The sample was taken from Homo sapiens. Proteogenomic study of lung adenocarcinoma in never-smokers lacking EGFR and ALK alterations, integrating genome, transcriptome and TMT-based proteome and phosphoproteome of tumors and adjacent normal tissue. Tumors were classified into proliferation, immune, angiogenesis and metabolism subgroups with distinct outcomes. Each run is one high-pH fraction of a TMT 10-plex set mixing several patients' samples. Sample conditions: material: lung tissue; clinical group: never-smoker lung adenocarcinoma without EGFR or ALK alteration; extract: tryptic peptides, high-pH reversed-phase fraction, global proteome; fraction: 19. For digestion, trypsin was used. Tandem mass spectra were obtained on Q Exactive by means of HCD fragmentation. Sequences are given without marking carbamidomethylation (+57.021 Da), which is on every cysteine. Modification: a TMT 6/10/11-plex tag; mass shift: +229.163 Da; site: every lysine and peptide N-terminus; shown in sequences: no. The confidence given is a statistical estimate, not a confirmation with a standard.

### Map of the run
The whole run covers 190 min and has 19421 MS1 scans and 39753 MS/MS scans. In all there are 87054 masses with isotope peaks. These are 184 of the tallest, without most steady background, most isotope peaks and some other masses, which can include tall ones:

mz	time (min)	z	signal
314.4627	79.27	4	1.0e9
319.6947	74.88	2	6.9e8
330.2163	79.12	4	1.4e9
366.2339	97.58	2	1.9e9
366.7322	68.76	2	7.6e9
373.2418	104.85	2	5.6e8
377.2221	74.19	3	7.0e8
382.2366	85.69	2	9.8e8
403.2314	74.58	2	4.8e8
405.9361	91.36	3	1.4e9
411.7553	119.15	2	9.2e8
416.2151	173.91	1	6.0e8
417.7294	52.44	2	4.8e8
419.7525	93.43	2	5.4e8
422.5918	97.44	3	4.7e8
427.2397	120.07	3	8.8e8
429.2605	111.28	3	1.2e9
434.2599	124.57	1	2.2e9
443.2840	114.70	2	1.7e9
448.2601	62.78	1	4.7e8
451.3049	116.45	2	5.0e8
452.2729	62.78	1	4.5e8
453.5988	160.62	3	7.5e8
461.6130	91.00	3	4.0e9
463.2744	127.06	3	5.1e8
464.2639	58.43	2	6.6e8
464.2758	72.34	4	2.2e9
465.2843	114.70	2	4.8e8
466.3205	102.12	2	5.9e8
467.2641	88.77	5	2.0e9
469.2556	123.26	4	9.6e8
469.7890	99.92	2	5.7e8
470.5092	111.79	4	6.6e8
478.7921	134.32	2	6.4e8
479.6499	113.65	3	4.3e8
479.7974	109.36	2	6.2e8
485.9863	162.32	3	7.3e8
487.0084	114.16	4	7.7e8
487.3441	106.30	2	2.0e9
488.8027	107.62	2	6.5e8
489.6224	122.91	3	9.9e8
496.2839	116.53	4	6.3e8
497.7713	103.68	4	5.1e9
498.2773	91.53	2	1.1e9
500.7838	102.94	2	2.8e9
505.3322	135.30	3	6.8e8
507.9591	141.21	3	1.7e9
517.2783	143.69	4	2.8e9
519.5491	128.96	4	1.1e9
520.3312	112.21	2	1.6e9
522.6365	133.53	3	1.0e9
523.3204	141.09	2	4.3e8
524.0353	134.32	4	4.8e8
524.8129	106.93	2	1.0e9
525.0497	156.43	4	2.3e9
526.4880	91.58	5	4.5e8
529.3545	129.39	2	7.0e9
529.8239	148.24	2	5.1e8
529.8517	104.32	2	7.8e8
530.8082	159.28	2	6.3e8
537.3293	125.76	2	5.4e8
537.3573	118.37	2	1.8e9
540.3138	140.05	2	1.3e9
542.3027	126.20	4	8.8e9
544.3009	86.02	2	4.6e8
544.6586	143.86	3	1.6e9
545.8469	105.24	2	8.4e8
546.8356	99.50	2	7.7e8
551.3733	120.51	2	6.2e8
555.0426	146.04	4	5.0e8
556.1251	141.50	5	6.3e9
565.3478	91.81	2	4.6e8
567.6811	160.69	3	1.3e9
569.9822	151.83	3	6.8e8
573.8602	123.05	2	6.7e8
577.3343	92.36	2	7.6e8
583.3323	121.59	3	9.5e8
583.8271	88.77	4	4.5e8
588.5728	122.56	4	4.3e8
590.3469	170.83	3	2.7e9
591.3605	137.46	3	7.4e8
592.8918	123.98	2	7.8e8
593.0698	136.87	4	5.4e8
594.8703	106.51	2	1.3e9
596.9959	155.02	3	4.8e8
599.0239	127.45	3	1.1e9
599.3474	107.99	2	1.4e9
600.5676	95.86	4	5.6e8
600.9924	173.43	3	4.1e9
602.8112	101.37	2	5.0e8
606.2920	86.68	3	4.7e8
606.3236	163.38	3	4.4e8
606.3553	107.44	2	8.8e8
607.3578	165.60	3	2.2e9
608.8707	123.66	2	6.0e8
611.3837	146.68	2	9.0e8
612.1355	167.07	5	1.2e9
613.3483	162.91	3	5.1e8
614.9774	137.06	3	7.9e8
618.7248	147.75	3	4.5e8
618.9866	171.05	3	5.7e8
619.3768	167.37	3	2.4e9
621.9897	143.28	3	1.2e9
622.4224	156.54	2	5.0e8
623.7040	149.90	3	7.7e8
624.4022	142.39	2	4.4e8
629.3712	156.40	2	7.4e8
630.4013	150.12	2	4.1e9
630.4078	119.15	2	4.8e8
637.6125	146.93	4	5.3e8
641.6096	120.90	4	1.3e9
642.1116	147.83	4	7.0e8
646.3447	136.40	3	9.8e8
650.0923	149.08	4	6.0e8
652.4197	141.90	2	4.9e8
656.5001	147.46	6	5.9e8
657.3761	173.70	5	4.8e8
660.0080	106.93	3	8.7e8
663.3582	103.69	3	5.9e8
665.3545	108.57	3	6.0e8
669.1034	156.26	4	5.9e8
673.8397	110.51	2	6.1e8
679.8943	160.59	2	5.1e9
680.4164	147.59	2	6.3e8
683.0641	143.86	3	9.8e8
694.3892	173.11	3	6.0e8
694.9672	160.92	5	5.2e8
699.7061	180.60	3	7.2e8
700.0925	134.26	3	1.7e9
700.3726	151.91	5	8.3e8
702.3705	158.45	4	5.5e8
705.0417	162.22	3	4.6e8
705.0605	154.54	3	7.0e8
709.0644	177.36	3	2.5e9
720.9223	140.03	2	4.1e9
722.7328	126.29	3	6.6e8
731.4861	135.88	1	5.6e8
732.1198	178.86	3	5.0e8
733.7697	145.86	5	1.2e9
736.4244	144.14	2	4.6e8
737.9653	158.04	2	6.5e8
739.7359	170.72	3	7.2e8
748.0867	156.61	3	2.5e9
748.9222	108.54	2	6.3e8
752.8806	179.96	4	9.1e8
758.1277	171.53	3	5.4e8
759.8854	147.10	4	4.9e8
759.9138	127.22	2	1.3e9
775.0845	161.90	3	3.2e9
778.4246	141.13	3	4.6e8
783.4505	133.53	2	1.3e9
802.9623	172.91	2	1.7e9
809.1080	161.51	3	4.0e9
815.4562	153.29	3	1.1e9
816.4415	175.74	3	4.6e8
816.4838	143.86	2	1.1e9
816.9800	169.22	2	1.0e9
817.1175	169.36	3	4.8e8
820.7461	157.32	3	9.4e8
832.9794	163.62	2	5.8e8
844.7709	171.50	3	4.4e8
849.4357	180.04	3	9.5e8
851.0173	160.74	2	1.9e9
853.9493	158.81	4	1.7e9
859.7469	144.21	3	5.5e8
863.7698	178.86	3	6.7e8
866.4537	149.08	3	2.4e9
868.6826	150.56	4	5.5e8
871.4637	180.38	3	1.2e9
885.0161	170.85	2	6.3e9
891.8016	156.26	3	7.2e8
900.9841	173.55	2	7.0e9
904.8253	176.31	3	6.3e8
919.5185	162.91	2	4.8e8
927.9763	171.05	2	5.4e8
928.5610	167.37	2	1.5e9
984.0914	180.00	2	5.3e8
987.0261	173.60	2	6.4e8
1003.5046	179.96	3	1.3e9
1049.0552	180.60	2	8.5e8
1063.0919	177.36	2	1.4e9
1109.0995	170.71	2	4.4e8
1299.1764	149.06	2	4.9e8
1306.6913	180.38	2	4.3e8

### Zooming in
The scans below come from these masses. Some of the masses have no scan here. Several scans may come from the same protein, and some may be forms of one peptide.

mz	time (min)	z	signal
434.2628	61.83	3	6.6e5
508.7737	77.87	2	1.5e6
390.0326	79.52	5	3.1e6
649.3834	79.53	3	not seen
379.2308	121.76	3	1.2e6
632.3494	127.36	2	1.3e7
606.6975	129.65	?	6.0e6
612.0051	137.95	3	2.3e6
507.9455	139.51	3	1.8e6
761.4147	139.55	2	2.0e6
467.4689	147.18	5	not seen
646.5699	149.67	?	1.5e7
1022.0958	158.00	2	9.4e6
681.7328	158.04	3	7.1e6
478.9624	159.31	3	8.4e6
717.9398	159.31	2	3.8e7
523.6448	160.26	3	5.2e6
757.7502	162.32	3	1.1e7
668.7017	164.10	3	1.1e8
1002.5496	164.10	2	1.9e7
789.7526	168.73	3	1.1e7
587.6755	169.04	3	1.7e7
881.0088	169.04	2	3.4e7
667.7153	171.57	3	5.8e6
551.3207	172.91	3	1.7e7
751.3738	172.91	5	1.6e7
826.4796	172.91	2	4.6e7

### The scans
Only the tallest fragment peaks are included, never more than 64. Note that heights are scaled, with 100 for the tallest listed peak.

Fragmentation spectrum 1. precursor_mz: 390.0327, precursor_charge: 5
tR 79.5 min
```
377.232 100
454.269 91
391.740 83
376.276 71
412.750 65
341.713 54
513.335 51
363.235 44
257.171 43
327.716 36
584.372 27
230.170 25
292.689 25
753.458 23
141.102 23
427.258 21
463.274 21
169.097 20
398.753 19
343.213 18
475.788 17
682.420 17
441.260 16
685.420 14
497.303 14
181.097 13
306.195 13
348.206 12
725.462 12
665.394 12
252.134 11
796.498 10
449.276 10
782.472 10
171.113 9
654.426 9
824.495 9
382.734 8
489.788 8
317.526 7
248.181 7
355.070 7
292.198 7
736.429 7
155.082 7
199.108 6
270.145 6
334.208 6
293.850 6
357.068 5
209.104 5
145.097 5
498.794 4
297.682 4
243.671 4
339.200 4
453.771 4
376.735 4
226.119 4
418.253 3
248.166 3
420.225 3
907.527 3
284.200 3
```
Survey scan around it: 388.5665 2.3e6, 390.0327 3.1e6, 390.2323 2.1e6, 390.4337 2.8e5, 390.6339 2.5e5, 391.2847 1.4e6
Rank 1: RGAPAAATAPAPTAHK - high
Fragment annotation:
376.276 → y1
513.335 → y2
257.171 → y2^2+
584.372 → y3
292.689 → y3^2+
685.420 → y4
343.213 → y4^2+
782.472 → y5
391.740 → y5^2+
427.258 → y6^2+
475.788 → y7^2+
317.526 → y7^3+
306.195 → b4^2+
682.420 → b5
341.713 → b5^2+
753.458 → b6
377.232 → b6^2+
824.495 → b7
412.750 → b7^2+
463.274 → b8^2+
498.794 → b9^2+
334.208 → y4-H2O^2+
382.734 → y5-H2O^2+
418.253 → y6-H2O^2+
497.303 → b3-NH3
297.682 → b4-NH3^2+
665.394 → b5-NH3
736.429 → b6-NH3
907.527 → b8-H2O
454.269 → b8-H2O^2+
489.788 → b9-H2O^2+
654.426 → a5
725.462 → a6
796.498 → a7
141.102 → internal AP-CO
169.097 → internal AP
171.113 → internal PT-CO
181.097 → internal PT-H2O
199.108 → internal PT
209.104 → internal AH
226.119 → internal GAP
252.134 → internal TAP-H2O
270.145 → internal TAP
230.170 → intact tag

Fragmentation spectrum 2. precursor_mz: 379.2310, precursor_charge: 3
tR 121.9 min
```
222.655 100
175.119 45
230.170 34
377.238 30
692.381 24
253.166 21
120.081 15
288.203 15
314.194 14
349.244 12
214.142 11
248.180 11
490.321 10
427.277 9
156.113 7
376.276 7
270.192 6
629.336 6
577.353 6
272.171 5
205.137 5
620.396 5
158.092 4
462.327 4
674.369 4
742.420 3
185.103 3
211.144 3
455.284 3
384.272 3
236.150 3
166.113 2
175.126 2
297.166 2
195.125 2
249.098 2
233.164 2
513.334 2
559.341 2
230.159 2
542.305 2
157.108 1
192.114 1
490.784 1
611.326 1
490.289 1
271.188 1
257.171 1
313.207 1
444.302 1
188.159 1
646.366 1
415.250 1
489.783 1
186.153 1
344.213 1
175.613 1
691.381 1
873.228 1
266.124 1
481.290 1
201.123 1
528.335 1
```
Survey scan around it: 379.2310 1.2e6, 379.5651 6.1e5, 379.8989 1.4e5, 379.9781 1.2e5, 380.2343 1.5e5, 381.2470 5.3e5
Rank 1: FLSDLRR - high
Fragment annotation:
175.119 → y1
166.113 → y2^2+
444.302 → y3
222.655 → y3^2+
646.366 → y5
377.238 → b1
490.321 → b2
577.353 → b3
692.381 → b4
481.290 → b6^2+
157.108 → y1-H2O
158.092 → y1-NH3
313.207 → y2-H2O
314.194 → y2-NH3
427.277 → y3-NH3
214.142 → y3-NH3^2+
542.305 → y4-NH3
629.336 → y5-NH3
742.420 → y6-NH3
674.369 → b4-H2O
349.244 → a1
462.327 → a2
201.123 → internal LS
270.192 → internal LR
120.081 → imm F
230.170 → intact tag

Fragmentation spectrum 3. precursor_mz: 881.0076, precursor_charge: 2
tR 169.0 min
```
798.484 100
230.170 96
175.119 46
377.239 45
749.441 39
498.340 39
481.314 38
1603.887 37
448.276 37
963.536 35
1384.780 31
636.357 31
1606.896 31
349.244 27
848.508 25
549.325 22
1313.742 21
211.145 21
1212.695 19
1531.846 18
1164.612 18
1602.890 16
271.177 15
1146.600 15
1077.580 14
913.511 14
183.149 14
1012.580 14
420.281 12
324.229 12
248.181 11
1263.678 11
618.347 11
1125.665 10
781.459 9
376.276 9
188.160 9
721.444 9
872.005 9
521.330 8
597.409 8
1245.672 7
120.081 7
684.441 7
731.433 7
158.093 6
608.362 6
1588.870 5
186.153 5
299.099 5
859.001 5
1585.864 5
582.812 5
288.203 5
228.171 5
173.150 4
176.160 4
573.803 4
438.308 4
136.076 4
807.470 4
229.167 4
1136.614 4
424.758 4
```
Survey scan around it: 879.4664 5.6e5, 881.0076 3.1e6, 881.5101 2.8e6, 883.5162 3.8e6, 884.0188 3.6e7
Rank 1: FATSLVDNSVPLLR - high
Fragment annotation:
175.119 → y1
288.203 → y2
498.340 → y4
597.409 → y5
684.441 → y6
798.484 → y7
913.511 → y8
1012.580 → y9
1125.665 → y10
1212.695 → y11
1313.742 → y12
1384.780 → y13
377.239 → b1
448.276 → b2
549.325 → b3
636.357 → b4
749.441 → b5
848.508 → b6
963.536 → b7
1077.580 → b8
1164.612 → b9
1263.678 → b10
158.093 → y1-NH3
271.177 → y2-NH3
481.314 → y4-NH3
781.459 → y7-NH3
618.347 → b4-H2O
731.433 → b5-H2O
1146.600 → b9-H2O
1245.672 → b10-H2O
349.244 → a1
420.281 → a2
521.330 → a3
608.362 → a4
721.444 → a5
1136.614 → a9
872.005 → precursor-H2O^2+
183.149 → internal PL-CO
211.145 → internal PL
324.229 → internal PLL
120.081 → imm F
230.170 → intact tag

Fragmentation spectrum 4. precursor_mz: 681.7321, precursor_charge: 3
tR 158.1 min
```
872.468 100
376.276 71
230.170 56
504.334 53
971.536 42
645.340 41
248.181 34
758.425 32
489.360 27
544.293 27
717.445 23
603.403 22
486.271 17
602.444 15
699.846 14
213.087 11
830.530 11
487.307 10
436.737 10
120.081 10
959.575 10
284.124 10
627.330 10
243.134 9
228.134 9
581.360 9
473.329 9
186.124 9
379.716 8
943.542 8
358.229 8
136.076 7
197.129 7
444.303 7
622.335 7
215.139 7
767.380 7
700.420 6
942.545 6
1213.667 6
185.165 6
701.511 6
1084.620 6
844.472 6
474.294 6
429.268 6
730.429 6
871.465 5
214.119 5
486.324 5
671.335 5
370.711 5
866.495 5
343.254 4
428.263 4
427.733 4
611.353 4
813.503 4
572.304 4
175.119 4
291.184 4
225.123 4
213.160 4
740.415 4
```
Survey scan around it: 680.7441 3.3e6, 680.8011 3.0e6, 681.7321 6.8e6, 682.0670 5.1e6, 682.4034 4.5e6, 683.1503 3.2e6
Rank 1: QADTLNVIELNVQK - high
Fragment annotation:
376.276 → y1
504.334 → y2
603.403 → y3
717.445 → y4
830.530 → y5
959.575 → y6
358.229 → b1
429.268 → b2
544.293 → b3
645.340 → b4
758.425 → b5
872.468 → b6
971.536 → b7
1084.620 → b8
1213.667 → b9
486.324 → y2-H2O
487.307 → y2-NH3
700.420 → y4-NH3
813.503 → y5-NH3
942.545 → y6-NH3
627.330 → b4-H2O
740.415 → b5-H2O
730.429 → a5
844.472 → a6
943.542 → a7
185.165 → internal VI-CO
186.124 → internal NV-CO
197.129 → internal TL-H2O
213.160 → internal VI
214.119 → internal NV
215.139 → internal TL
225.123 → internal IE-H2O
228.134 → internal LN
243.134 → internal IE
230.170 → intact tag

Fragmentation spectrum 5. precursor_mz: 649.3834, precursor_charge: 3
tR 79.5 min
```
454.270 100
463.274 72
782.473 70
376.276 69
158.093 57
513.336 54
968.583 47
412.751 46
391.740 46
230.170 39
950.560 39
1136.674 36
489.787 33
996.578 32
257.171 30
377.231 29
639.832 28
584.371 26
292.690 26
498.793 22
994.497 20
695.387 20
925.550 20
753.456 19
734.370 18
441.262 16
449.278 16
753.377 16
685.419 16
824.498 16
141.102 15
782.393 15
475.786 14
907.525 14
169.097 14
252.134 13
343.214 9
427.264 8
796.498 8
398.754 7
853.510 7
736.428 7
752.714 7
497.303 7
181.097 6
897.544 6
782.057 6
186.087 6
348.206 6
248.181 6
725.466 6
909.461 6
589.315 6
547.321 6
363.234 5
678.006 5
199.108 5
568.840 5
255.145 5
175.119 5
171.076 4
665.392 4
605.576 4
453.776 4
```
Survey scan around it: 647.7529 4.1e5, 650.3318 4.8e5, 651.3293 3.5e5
Same neutral mass as scan 1, in a different charge state and at about the same time. Shared peaks include that scan's y3, y3^2+, y4, y4^2+, y5, y5^2+, y6^2+ and y7^2+.
Rank 1: RGAPAAATAPAPTAHK - high
Fragment annotation:
376.276 → y1
513.336 → y2
257.171 → y2^2+
584.371 → y3
292.690 → y3^2+
685.419 → y4
343.214 → y4^2+
782.473 → y5
391.740 → y5^2+
853.510 → y6
427.264 → y6^2+
950.560 → y7
475.786 → y7^2+
753.456 → b6
377.231 → b6^2+
824.498 → b7
412.751 → b7^2+
925.550 → b8
463.274 → b8^2+
996.578 → b9
498.793 → b9^2+
547.321 → b10^2+
497.303 → b3-NH3
665.392 → b5-NH3
736.428 → b6-NH3
907.525 → b8-H2O
454.270 → b8-H2O^2+
489.787 → b9-H2O^2+
725.466 → a6
796.498 → a7
897.544 → a8
968.583 → a9
141.102 → internal AP-CO
169.097 → internal AP
181.097 → internal PT-H2O
199.108 → internal PT
230.170 → intact tag

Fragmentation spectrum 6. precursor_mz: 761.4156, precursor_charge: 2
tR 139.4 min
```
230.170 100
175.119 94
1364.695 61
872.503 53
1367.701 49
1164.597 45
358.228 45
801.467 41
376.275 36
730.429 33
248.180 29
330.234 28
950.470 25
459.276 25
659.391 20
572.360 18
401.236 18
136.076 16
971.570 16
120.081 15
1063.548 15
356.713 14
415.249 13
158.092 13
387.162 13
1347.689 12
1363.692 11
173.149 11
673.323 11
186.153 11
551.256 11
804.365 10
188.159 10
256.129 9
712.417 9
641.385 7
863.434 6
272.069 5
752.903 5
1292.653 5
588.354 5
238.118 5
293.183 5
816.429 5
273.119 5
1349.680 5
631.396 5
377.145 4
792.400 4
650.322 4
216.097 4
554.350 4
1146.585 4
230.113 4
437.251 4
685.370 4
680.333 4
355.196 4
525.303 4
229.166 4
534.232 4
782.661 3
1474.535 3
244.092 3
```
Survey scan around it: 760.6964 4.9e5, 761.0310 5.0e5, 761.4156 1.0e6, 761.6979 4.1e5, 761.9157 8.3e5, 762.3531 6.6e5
Rank 1: QTLSAAAVFNDR - high
Fragment annotation:
175.119 → y1
551.256 → y4
650.322 → y5
792.400 → y7
863.434 → y8
950.470 → y9
1063.548 → y10
1164.597 → y11
358.228 → b1
459.276 → b2
572.360 → b3
659.391 → b4
730.429 → b5
801.467 → b6
872.503 → b7
971.570 → b8
158.092 → y1-NH3
273.119 → y2-NH3
387.162 → y3-NH3
534.232 → y4-NH3
1146.585 → y11-H2O
554.350 → b3-H2O
641.385 → b4-H2O
712.417 → b5-H2O
330.234 → a1
631.396 → a4
752.903 → precursor-NH3^2+
230.113 → internal SAA
377.145 → internal FND
120.081 → imm F
230.170 → intact tag

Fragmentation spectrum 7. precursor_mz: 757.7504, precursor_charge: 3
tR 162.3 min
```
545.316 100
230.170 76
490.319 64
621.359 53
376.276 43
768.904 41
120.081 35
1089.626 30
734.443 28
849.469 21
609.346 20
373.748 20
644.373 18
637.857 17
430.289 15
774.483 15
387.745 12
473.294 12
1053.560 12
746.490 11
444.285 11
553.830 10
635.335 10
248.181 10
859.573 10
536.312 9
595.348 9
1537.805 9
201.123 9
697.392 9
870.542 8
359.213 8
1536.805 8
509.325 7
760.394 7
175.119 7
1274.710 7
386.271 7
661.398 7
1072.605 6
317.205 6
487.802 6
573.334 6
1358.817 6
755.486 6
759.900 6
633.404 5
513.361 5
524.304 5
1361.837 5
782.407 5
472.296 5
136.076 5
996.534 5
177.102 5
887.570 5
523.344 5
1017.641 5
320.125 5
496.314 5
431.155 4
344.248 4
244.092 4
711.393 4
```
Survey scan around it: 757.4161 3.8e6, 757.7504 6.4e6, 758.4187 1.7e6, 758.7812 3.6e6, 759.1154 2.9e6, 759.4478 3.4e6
Rank 1: RFGALLSDQGFDLMNK with an M+1 precursor - high
Fragment annotation:
376.276 → y1
490.319 → y2
621.359 → y3
734.443 → y4
849.469 → y5
996.534 → y6
1053.560 → y7
386.271 → b1
661.398 → b4
774.483 → b5
387.745 → b5^2+
887.570 → b6
444.285 → b6^2+
487.802 → b7^2+
1089.626 → b8
545.316 → b8^2+
609.346 → b9^2+
1274.710 → b10
637.857 → b10^2+
711.393 → b11^2+
1536.805 → b12
768.904 → b12^2+
473.294 → y2-NH3
359.213 → y4-NH3^2+
573.334 → b3-NH3
644.373 → b4-NH3
870.542 → b6-NH3
1072.605 → b8-NH3
536.312 → b8-H2O^2+
759.900 → b12-H2O^2+
760.394 → b12-NH3^2+
633.404 → a4
746.490 → a5
859.573 → a6
201.123 → internal LS
244.092 → internal DQ
320.125 → internal GFD
120.081 → imm F
230.170 → intact tag
1537.805 → b12 M+1

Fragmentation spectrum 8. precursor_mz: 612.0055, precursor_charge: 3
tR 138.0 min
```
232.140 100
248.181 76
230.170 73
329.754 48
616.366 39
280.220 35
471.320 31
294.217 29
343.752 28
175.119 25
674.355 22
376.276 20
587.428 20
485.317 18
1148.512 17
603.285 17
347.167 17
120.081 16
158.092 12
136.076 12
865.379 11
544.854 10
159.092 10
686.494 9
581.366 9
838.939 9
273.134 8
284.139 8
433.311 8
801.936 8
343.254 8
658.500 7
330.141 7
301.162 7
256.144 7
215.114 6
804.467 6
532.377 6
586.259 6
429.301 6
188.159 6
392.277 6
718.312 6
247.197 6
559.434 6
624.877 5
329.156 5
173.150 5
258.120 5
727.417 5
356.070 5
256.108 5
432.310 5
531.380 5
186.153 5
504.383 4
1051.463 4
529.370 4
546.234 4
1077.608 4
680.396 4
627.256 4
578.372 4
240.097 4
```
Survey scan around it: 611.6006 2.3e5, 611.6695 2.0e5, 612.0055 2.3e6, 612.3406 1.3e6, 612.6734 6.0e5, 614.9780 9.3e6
Rank 1: KVPWFDQQN(deam)GR - high
Fragment annotation:
175.119 → y1
232.140 → y2
347.167 → y3
603.285 → y5
718.312 → y6
865.379 → y7
1051.463 → y8
1148.512 → y9
587.428 → b1
294.217 → b1^2+
686.494 → b2
343.752 → b2^2+
392.277 → b3^2+
485.317 → b4^2+
616.366 → b6^2+
680.396 → b7^2+
801.936 → b9^2+
158.092 → y1-NH3
215.114 → y2-NH3
329.156 → y3-H2O
330.141 → y3-NH3
586.259 → y5-NH3
559.434 → a1
658.500 → a2
256.144 → internal PW-CO
284.139 → internal PW
546.234 → internal PWFD
120.081 → imm F
159.092 → imm W
230.170 → intact tag

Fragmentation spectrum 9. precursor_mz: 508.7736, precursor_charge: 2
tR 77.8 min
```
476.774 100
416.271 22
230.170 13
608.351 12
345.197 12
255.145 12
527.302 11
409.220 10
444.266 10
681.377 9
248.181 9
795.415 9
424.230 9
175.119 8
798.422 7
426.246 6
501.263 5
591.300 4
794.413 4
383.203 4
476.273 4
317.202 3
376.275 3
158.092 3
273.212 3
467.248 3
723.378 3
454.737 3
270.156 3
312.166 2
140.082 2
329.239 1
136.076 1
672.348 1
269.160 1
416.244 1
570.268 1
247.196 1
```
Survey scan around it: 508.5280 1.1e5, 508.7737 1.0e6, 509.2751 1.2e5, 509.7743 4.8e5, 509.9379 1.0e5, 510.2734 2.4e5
Rank 1: DVM(ox)PGPR - fairly high
Fragment annotation:
175.119 → y1
426.246 → y4
672.348 → y6
345.197 → b1
444.266 → b2
591.300 → b3
158.092 → y1-NH3
255.145 → y2-NH3
312.166 → y3-NH3
409.220 → y4-NH3
608.351 → y6-CH4SO
527.302 → b3-CH4SO
681.377 → b5-CH4SO
317.202 → a1
416.271 → a2
476.774 → precursor-CH4SO^2+
230.170 → intact tag

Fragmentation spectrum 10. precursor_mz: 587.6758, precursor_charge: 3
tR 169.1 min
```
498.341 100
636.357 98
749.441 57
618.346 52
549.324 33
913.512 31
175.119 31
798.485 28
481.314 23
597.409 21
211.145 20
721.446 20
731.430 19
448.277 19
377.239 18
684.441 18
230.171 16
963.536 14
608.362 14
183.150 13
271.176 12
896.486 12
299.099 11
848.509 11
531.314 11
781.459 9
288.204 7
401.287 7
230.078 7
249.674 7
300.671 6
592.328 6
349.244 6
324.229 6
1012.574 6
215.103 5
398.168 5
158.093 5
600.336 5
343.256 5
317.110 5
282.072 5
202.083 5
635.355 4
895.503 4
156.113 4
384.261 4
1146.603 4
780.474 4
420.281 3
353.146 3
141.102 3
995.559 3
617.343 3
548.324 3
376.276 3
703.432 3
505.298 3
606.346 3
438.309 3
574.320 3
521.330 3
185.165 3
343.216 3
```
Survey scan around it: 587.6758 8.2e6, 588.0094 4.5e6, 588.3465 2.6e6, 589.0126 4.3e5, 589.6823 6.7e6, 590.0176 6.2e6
Same neutral mass as scan 3, at another charge and at about the same time. Shared peaks include scan 3's y1, y2, y4, y5, y6, y7, y8 and y9.
Rank 1: FATSLVDNSVPLLR - high
Fragment annotation:
175.119 → y1
288.204 → y2
401.287 → y3
498.341 → y4
249.674 → y4^2+
597.409 → y5
684.441 → y6
798.485 → y7
913.512 → y8
1012.574 → y9
377.239 → b1
448.277 → b2
549.324 → b3
636.357 → b4
749.441 → b5
848.509 → b6
963.536 → b7
158.093 → y1-NH3
271.176 → y2-NH3
384.261 → y3-NH3
481.314 → y4-NH3
780.474 → y7-H2O
781.459 → y7-NH3
895.503 → y8-H2O
896.486 → y8-NH3
995.559 → y9-NH3
531.314 → b3-H2O
618.346 → b4-H2O
731.430 → b5-H2O
1146.603 → b9-H2O
349.244 → a1
420.281 → a2
521.330 → a3
608.362 → a4
721.446 → a5
183.150 → internal PL-CO
202.083 → internal NS
211.145 → internal PL
215.103 → internal VD
230.078 → internal DN
299.099 → internal DNS-H2O
317.110 → internal DNS
324.229 → internal PLL
230.171 → intact tag

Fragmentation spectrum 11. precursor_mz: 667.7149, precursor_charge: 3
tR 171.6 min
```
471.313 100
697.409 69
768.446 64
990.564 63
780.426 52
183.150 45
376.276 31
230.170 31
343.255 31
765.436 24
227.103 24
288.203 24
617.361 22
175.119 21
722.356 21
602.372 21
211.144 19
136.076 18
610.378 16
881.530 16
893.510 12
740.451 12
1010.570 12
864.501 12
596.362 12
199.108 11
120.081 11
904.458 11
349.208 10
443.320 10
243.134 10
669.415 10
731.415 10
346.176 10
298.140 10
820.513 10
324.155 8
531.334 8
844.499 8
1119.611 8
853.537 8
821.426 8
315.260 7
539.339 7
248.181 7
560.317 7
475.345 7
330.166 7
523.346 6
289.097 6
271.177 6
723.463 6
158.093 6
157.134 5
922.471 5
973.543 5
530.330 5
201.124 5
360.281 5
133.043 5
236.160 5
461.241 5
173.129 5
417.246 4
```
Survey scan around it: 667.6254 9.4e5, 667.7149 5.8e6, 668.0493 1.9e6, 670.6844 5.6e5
Rank 1: LQPEALEPIYSLELR with an M+1 precursor - high
Fragment annotation:
175.119 → y1
288.203 → y2
417.246 → y3
530.330 → y4
617.361 → y5
780.426 → y6
893.510 → y7
990.564 → y8
1119.611 → y9
343.255 → b1
471.313 → b2
697.409 → b4
768.446 → b5
881.530 → b6
1010.570 → b7
158.093 → y1-NH3
271.177 → y2-NH3
973.543 → y8-NH3
864.501 → b6-NH3
315.260 → a1
443.320 → a2
669.415 → a4
740.451 → a5
853.537 → a6
173.129 → internal SL-CO
183.150 → internal PI-CO
199.108 → internal PE-CO
201.124 → internal SL
211.144 → internal PI
227.103 → internal PE
243.134 → internal LE
298.140 → internal PEA
330.166 → internal SLE
461.241 → internal PIYS
136.076 → imm Y
230.170 → intact tag
531.334 → y4 M+1

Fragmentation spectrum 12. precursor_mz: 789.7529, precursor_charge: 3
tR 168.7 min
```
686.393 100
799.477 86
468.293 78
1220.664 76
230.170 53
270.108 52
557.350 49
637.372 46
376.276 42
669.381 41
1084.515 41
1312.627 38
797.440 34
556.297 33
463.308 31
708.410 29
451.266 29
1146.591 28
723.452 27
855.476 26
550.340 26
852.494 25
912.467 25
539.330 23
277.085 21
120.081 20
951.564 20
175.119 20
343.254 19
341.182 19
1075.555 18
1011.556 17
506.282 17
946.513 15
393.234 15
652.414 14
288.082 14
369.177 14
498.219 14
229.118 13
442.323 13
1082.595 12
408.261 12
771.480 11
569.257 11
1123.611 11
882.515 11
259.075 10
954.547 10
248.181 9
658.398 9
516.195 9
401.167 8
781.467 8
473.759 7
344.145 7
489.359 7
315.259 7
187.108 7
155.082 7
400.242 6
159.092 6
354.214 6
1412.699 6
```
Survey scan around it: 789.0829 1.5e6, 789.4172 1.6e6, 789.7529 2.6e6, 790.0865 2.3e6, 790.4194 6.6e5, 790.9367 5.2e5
Rank 1: LVDELM(ox)EAPGDVEALAPPVR with an M+1 precursor - high
Fragment annotation:
175.119 → y1
468.293 → y4
539.330 → y5
652.414 → y6
723.452 → y7
852.494 → y8
951.564 → y9
1123.611 → y11
1220.664 → y12
343.254 → b1
442.323 → b2
557.350 → b3
686.393 → b4
799.477 → b5
946.513 → b6
1075.555 → b7
1146.591 → b8
354.214 → y3-NH3
451.266 → y4-NH3
781.467 → b5-H2O
882.515 → b6-CH4SO
1011.556 → b7-CH4SO
1082.595 → b8-CH4SO
315.259 → a1
658.398 → a4
771.480 → a5
155.082 → internal PG
229.118 → internal VE
259.075 → internal M(ox)E-H2O
270.108 → internal PGD
277.085 → internal M(ox)E
344.145 → internal VDE
369.177 → internal PGDV
401.167 → internal GDVE
498.219 → internal PGDVE
569.257 → internal PGDVEA
230.170 → intact tag

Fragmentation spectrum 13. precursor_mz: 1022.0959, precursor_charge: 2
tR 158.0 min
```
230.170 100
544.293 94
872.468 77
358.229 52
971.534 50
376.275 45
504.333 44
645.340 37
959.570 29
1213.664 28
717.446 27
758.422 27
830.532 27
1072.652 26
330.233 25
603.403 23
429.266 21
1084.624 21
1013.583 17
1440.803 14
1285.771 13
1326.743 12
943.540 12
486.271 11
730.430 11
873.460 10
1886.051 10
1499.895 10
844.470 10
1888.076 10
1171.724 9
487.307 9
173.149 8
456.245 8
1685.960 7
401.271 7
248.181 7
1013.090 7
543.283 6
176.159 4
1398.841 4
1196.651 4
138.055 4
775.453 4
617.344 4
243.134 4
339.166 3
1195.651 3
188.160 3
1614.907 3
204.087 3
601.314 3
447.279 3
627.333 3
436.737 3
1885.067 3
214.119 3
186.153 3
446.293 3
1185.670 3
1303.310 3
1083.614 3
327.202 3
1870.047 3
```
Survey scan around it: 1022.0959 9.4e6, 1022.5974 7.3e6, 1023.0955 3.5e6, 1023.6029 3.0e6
The same neutral mass as scan 4, at another charge and at about the same time. The peaks in common include that scan's b8, b9, y1, y2, y3, y4, y5 and y6.
Rank 1: QADTLNVIELNVQK - high
Fragment annotation:
376.275 → y1
504.333 → y2
603.403 → y3
717.446 → y4
830.532 → y5
959.570 → y6
1072.652 → y7
1171.724 → y8
1285.771 → y9
1398.841 → y10
1499.895 → y11
1685.960 → y13
358.229 → b1
429.266 → b2
544.293 → b3
645.340 → b4
758.422 → b5
872.468 → b6
971.534 → b7
1084.624 → b8
1213.664 → b9
1326.743 → b10
1440.803 → b11
487.307 → y2-NH3
627.333 → b4-H2O
1195.651 → b9-H2O
330.233 → a1
401.271 → a2
617.344 → a4
730.430 → a5
844.470 → a6
943.540 → a7
1185.670 → a9
1013.090 → precursor-H2O^2+
1013.583 → precursor-NH3^2+
214.119 → internal NV
243.134 → internal IE
327.202 → internal LNV
456.245 → internal NVIE
230.170 → intact tag
1196.651 → b9-H2O M+1

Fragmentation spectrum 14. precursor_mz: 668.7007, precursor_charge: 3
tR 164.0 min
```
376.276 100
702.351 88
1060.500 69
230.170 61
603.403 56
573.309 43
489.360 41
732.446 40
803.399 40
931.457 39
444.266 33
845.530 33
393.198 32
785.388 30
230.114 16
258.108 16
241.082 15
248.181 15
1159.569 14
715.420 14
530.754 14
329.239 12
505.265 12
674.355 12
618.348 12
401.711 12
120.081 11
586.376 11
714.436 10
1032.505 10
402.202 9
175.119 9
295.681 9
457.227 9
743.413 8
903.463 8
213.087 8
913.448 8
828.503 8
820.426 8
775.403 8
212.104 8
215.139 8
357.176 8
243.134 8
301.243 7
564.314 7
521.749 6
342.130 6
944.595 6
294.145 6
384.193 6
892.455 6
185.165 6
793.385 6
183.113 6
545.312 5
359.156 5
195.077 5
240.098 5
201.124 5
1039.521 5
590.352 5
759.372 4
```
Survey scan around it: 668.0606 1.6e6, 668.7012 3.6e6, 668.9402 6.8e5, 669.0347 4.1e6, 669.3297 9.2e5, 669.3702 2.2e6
Rank 1: VDEETQEVLENLK - high
Fragment annotation:
376.276 → y1
489.360 → y2
603.403 → y3
732.446 → y4
845.530 → y5
944.595 → y6
329.239 → b1
444.266 → b2
573.309 → b3
702.351 → b4
803.399 → b5
931.457 → b6
1060.500 → b7
1159.569 → b8
586.376 → y3-NH3
714.436 → y4-H2O
715.420 → y4-NH3
828.503 → y5-NH3
785.388 → b5-H2O
913.448 → b6-H2O
301.243 → a1
545.312 → a3
674.355 → a4
775.403 → a5
903.463 → a6
1032.505 → a7
212.104 → internal TQ-H2O
215.139 → internal LE-CO
230.114 → internal TQ
240.098 → internal QE-H2O
243.134 → internal LE
258.108 → internal QE
357.176 → internal QEV
359.156 → internal ETQ
230.170 → intact tag

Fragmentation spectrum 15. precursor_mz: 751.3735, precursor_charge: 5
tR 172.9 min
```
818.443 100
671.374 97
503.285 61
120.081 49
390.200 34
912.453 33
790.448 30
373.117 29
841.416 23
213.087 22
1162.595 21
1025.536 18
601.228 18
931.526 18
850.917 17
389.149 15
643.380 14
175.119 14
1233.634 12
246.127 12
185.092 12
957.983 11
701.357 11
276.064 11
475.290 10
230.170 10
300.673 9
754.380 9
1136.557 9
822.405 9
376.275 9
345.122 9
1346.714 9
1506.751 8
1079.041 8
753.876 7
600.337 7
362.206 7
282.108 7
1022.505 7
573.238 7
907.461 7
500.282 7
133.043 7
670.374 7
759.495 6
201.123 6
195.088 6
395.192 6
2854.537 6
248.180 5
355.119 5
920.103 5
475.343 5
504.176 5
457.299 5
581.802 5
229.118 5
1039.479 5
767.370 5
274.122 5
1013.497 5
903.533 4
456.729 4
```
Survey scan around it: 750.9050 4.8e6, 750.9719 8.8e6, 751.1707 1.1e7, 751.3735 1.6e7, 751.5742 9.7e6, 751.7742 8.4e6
Rank 1: CLPAFLPDCLDLETLGHCLAHLAGM(ox)GGSPVER with an M+1 precursor - medium or CLPAFLP(ox)DCLDLETLGHCLAHLAGMGGSPVER with an M+1 precursor - very low
Fragment annotation for the first candidate:
175.119 → y1
500.282 → y4
701.357 → y7
390.200 → b1
503.285 → b2
600.337 → b3
671.374 → b4
818.443 → b5
931.526 → b6
841.416 → y9-CH4SO
912.453 → y10-CH4SO
1025.536 → y11-CH4SO
1162.595 → y12-CH4SO
1233.634 → y13-CH4SO
1346.714 → y14-CH4SO
1506.751 → y15-CH4SO
362.206 → a1
475.290 → a2
643.380 → a4
790.448 → a5
903.533 → a6
185.092 → internal SP
195.088 → internal GH
201.123 → internal LD-CO
213.087 → internal PD
229.118 → internal LD
246.127 → internal CL-CO
274.122 → internal CL
276.064 → internal DC
355.119 → internal GHC
373.117 → internal PDC
389.149 → internal DCL
504.176 → internal DCLD
601.228 → internal PDCLD
120.081 → imm F
133.043 → imm C(cam)
230.170 → intact tag

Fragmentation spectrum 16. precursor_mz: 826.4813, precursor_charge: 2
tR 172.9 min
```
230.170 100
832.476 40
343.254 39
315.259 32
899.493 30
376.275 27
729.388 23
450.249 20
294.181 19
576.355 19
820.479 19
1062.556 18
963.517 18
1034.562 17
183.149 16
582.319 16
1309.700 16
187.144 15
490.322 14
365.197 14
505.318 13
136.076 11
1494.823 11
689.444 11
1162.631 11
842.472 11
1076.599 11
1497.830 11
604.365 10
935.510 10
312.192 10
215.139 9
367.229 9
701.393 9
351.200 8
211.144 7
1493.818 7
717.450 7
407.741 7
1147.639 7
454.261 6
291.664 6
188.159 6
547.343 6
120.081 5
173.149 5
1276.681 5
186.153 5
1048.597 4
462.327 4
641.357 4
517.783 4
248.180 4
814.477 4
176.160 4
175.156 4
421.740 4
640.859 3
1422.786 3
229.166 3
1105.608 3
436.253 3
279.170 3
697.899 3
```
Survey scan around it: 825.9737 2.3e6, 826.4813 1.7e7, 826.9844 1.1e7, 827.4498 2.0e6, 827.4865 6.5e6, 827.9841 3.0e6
Rank 1: IFGGLDMLAEK - high
Fragment annotation:
376.275 → y1
505.318 → y2
576.355 → y3
689.444 → y4
820.479 → y5
935.510 → y6
1048.597 → y7
1105.608 → y8
1162.631 → y9
1309.700 → y10
343.254 → b1
490.322 → b2
547.343 → b3
604.365 → b4
717.450 → b5
832.476 → b6
963.517 → b7
1076.599 → b8
1147.639 → b9
1276.681 → b10
315.259 → a1
462.327 → a2
120.081 → imm F
230.170 → intact tag

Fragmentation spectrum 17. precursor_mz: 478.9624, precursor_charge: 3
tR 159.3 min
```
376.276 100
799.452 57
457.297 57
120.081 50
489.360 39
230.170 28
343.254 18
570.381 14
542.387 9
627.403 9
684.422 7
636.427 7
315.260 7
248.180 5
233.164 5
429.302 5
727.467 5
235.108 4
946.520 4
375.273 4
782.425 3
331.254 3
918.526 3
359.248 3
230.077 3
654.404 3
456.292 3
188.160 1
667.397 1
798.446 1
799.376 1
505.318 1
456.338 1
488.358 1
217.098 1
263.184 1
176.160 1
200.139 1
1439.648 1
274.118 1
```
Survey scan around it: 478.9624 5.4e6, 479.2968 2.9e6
Rank 1: LNLGGDFIK - high
Fragment annotation:
376.276 → y1
489.360 → y2
636.427 → y3
343.254 → b1
457.297 → b2
570.381 → b3
627.403 → b4
684.422 → b5
799.452 → b6
946.520 → b7
359.248 → y1-NH3
667.397 → b5-NH3
782.425 → b6-NH3
315.260 → a1
429.302 → a2
542.387 → a3
918.526 → a7
230.077 → internal GGD
120.081 → imm F
230.170 → intact tag

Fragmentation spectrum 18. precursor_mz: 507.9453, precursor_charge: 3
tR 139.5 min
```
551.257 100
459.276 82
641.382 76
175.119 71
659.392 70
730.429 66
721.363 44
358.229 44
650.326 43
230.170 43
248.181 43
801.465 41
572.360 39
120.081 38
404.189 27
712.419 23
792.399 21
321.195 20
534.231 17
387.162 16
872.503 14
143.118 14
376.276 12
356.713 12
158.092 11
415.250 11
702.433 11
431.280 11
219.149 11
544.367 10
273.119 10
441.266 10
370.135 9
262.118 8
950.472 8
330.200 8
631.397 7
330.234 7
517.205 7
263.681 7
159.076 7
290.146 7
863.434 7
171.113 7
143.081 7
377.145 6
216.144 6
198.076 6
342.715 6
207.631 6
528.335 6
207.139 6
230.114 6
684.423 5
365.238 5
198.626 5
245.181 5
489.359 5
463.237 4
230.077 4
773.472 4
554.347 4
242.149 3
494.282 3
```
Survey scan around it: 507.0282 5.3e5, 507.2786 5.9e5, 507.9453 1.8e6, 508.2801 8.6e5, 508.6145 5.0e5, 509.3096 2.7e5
Same neutral mass as scan 6, in a different charge state and at about the same time. The peaks in common include that scan's b6, b7, y1, y4, y5, y7, y8 and y9.
Rank 1: QTLSAAAVFNDR - high
Fragment annotation:
175.119 → y1
290.146 → y2
404.189 → y3
551.257 → y4
650.326 → y5
721.363 → y6
792.399 → y7
863.434 → y8
950.472 → y9
358.229 → b1
459.276 → b2
572.360 → b3
659.392 → b4
730.429 → b5
801.465 → b6
872.503 → b7
158.092 → y1-NH3
273.119 → y2-NH3
387.162 → y3-NH3
534.231 → y4-NH3
441.266 → b2-H2O
554.347 → b3-H2O
641.382 → b4-H2O
712.419 → b5-H2O
330.234 → a1
431.280 → a2
544.367 → a3
631.397 → a4
702.433 → a5
773.472 → a6
143.081 → internal AA
143.118 → internal AV-CO
159.076 → internal SA
171.113 → internal AV
230.077 → internal ND
230.114 → internal SAA
242.149 → internal AAV
262.118 → internal FN
377.145 → internal FND
120.081 → imm F
230.170 → intact tag

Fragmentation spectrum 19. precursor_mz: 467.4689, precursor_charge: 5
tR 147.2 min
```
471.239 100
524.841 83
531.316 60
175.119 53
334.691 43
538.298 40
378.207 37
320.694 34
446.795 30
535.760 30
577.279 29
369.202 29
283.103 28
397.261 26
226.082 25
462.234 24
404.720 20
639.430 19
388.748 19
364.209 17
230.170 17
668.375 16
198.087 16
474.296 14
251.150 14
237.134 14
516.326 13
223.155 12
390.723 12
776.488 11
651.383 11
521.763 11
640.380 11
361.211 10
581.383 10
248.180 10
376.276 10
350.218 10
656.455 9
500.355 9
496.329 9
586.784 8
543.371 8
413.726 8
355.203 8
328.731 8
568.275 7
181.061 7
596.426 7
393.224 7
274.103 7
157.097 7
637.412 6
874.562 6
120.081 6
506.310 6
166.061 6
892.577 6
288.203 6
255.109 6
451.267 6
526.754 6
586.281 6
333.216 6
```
Rank 1: MLGHSADETIGVVHLVLRR with an M+1 precursor - high
Fragment annotation:
175.119 → y1
543.371 → y4
656.455 → y5
328.731 → y5^2+
397.261 → y6^2+
892.577 → y7
446.795 → y7^2+
496.329 → y8^2+
524.841 → y9^2+
581.383 → y10^2+
361.211 → b1
474.296 → b2
531.316 → b3
668.375 → b4
334.691 → b4^2+
378.207 → b5^2+
413.726 → b6^2+
471.239 → b7^2+
535.760 → b8^2+
586.281 → b9^2+
639.430 → y5-NH3
776.488 → y6-NH3
388.748 → y6-NH3^2+
516.326 → y9-NH3^2+
369.202 → b5-H2O^2+
404.720 → b6-H2O^2+
462.234 → b7-H2O^2+
526.754 → b8-H2O^2+
577.279 → b9-H2O^2+
333.216 → a1
640.380 → a4
157.097 → internal GV
223.155 → internal HL-CO
237.134 → internal VH
251.150 → internal HL
274.103 → internal SAD
350.218 → internal VHL
393.224 → internal GVVH
230.170 → intact tag
586.784 → b9^2+ M+1

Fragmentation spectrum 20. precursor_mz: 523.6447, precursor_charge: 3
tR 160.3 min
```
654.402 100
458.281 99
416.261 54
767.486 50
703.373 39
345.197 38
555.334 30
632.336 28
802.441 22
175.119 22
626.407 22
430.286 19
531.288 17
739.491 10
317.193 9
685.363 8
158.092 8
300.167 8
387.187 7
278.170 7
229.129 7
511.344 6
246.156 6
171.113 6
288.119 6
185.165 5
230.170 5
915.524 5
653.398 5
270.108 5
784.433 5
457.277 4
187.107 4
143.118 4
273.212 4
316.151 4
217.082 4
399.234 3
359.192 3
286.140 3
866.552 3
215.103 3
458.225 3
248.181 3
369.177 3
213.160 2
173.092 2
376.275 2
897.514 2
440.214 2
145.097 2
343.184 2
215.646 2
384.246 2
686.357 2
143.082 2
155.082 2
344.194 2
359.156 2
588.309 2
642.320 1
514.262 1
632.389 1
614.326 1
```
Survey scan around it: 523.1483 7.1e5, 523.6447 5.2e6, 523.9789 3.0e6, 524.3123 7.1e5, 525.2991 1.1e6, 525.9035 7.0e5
Rank 1: DIPVLVATDVAAR - high
Fragment annotation:
175.119 → y1
246.156 → y2
317.193 → y3
416.261 → y4
531.288 → y5
632.336 → y6
703.373 → y7
802.441 → y8
915.524 → y9
345.197 → b1
458.281 → b2
555.334 → b3
654.402 → b4
767.486 → b5
866.552 → b6
158.092 → y1-NH3
229.129 → y2-NH3
300.167 → y3-NH3
399.234 → y4-NH3
514.262 → y5-NH3
614.326 → y6-H2O
685.363 → y7-H2O
343.184 → y7-H2O^2+
784.433 → y8-H2O
897.514 → y9-H2O
430.286 → a2
626.407 → a4
739.491 → a5
143.082 → internal AA
143.118 → internal VA-CO
145.097 → internal AT-CO
155.082 → internal AT-H2O
171.113 → internal VA
173.092 → internal AT
185.165 → internal VL-CO
187.107 → internal DV-CO
213.160 → internal VL
215.103 → internal DV
217.082 → internal TD
270.108 → internal ATD-H2O
286.140 → internal DVA
288.119 → internal ATD
316.151 → internal TDV
387.187 → internal VATD
230.170 → intact tag

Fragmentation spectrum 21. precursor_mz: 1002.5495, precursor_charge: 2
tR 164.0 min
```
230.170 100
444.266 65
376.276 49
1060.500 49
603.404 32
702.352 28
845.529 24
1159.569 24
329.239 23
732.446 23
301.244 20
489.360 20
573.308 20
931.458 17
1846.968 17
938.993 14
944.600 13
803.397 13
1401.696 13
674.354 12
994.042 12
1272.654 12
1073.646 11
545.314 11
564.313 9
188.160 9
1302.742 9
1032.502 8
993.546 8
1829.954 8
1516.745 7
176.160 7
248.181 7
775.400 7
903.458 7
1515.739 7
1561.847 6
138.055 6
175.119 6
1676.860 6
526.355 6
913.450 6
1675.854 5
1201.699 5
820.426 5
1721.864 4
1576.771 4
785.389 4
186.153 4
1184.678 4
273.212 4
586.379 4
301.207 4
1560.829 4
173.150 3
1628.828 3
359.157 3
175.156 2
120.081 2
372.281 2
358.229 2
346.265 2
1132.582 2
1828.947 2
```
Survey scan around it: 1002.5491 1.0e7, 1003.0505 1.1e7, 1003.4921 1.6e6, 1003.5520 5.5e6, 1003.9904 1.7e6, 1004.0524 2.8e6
Same neutral mass as scan 14, in a different charge state and at about the same time. Shared peaks include scan 14's b7, b8, y1, y2, y3, y4, y5 and y6.
Rank 1: VDEETQEVLENLK - high
Fragment annotation:
376.276 → y1
489.360 → y2
603.404 → y3
732.446 → y4
845.529 → y5
944.600 → y6
1073.646 → y7
1201.699 → y8
1302.742 → y9
1560.829 → y11
1675.854 → y12
329.239 → b1
444.266 → b2
573.308 → b3
702.352 → b4
803.397 → b5
931.458 → b6
1060.500 → b7
1159.569 → b8
1272.654 → b9
1401.696 → b10
1515.739 → b11
1628.828 → b12
586.379 → y3-NH3
1184.678 → y8-NH3
785.389 → b5-H2O
913.450 → b6-H2O
301.244 → a1
545.314 → a3
674.354 → a4
775.400 → a5
903.458 → a6
1032.502 → a7
993.546 → precursor-H2O^2+
994.042 → precursor-NH3^2+
359.157 → internal ETQ
230.170 → intact tag
1516.745 → b11 M+1
1676.860 → y12 M+1

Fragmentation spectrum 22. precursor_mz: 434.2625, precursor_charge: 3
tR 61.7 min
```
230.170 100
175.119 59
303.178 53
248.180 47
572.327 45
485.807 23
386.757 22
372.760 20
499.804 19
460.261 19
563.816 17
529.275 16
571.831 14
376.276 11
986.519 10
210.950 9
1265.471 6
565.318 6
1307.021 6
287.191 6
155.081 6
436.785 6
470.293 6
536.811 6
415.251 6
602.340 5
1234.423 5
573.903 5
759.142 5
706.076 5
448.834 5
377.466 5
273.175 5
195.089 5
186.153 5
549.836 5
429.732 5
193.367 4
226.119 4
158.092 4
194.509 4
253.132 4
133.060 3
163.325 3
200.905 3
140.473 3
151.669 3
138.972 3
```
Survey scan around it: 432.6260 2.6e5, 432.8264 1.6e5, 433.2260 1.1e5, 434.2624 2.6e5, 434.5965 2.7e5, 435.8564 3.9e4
Rank 1: GQKPEQR - medium
Fragment annotation:
175.119 → y1
303.178 → y2
529.275 → y4
287.191 → b1
415.251 → b2
386.757 → b3^2+
499.804 → b5^2+
158.092 → y1-NH3
230.170 → intact tag

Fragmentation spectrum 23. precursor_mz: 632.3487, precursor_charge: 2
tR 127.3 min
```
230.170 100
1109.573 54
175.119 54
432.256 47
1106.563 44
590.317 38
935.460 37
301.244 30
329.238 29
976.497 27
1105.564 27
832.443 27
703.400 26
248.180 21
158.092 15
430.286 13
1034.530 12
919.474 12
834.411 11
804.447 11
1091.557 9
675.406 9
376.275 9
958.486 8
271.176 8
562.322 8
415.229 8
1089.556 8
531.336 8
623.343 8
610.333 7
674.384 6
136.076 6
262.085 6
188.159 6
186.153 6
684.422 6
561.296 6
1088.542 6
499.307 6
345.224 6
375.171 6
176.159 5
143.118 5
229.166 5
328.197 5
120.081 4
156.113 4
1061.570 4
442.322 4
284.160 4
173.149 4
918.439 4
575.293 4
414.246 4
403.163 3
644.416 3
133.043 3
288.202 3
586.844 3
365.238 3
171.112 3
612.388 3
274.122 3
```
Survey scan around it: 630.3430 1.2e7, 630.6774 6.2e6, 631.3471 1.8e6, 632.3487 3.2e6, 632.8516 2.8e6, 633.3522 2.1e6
Rank 1: VTCLESGLR - high
Fragment annotation:
175.119 → y1
288.202 → y2
345.224 → y3
432.256 → y4
561.296 → y5
674.384 → y6
834.411 → y7
935.460 → y8
329.238 → b1
430.286 → b2
590.317 → b3
703.400 → b4
832.443 → b5
919.474 → b6
976.497 → b7
158.092 → y1-NH3
271.176 → y2-NH3
328.197 → y3-NH3
414.246 → y4-H2O
415.229 → y4-NH3
918.439 → y8-NH3
958.486 → b7-H2O
301.244 → a1
562.322 → a3
675.406 → a4
804.447 → a5
623.343 → precursor-H2O^2+
143.118 → internal GL-CO
171.112 → internal GL
262.085 → internal TC
274.122 → internal CL
375.171 → internal TCL
403.163 → internal CLE
133.043 → imm C(cam)
230.170 → intact tag

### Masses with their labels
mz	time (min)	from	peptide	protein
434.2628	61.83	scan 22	GQKPEQR (uncertain)	H1-10, if the peptide is right
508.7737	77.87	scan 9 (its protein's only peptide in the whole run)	DVM(ox)PGPR	ADGRE5 (rests on one peptide)
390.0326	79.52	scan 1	RGAPAAATAPAPTAHK	H1-10
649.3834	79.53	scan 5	RGAPAAATAPAPTAHK	H1-10
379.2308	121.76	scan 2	FLSDLRR	RNF213 (or a close relative)
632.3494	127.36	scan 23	VTCLESGLR	PMPCB
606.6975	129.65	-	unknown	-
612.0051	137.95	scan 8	KVPWFDQQN(deam)GR	H1-10
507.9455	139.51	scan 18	QTLSAAAVFNDR	RNF213
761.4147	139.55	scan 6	QTLSAAAVFNDR	RNF213
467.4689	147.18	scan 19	MLGHSADETIGVVHLVLRR with an M+1 precursor	RNF213
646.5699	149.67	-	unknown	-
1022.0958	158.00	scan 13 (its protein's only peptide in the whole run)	QADTLNVIELNVQK	STX11 (rests on one peptide)
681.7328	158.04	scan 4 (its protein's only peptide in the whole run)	QADTLNVIELNVQK	STX11 (rests on one peptide)
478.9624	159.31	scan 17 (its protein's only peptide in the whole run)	LNLGGDFIK	YIPF4 (rests on one peptide)
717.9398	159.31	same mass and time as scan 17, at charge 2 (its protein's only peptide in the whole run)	LNLGGDFIK	YIPF4 (rests on one peptide)
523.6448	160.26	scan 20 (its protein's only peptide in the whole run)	DIPVLVATDVAAR	DDX42 (rests on one peptide)
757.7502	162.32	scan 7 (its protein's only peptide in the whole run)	RFGALLSDQGFDLMNK with an M+1 precursor	CDK11A (or a close relative) (rests on one peptide)
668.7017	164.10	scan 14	VDEETQEVLENLK	SDF4
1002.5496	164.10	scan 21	VDEETQEVLENLK	SDF4
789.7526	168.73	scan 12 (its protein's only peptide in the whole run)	LVDELM(ox)EAPGDVEALAPPVR with an M+1 precursor	ADGRE5 (rests on one peptide)
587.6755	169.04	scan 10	FATSLVDNSVPLLR	RNF213
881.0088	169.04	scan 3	FATSLVDNSVPLLR	RNF213
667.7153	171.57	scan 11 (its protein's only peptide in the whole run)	LQPEALEPIYSLELR with an M+1 precursor	AP5B1 (rests on one peptide)
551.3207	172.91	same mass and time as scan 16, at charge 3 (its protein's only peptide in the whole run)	IFGGLDMLAEK	ANP32B (rests on one peptide)
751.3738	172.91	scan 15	CLPAFLPDCLDLETLGHCLAHLAGM(ox)GGSPVER with an M+1 precursor (site uncertain)	RNF213
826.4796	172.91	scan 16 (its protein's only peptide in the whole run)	IFGGLDMLAEK	ANP32B (rests on one peptide)

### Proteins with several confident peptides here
- Scans 1, 5 and 8: 2 peptides of Histone H1.10 (H1-10, Q92522). These scans cover residues 76-86 and 128-143 of its 213 residues. Scan 22 may belong here too.
- Scans 2, 3, 6, 10, 15, 18 and 19: 5 peptides of E3 ubiquitin-protein ligase RNF213 (RNF213, Q63HN8). These scans cover residues 1788-1819, 1972-1983, 2432-2438, 4418-4431 and 4630-4648 of its 5207 residues. 1 of the peptides could also come from a close relative.
- Scans 9 and 12: 2 peptides of Adhesion G protein-coupled receptor E5 (ADGRE5, P48960). These scans cover residues 304-323 and 484-490 of its 835 residues.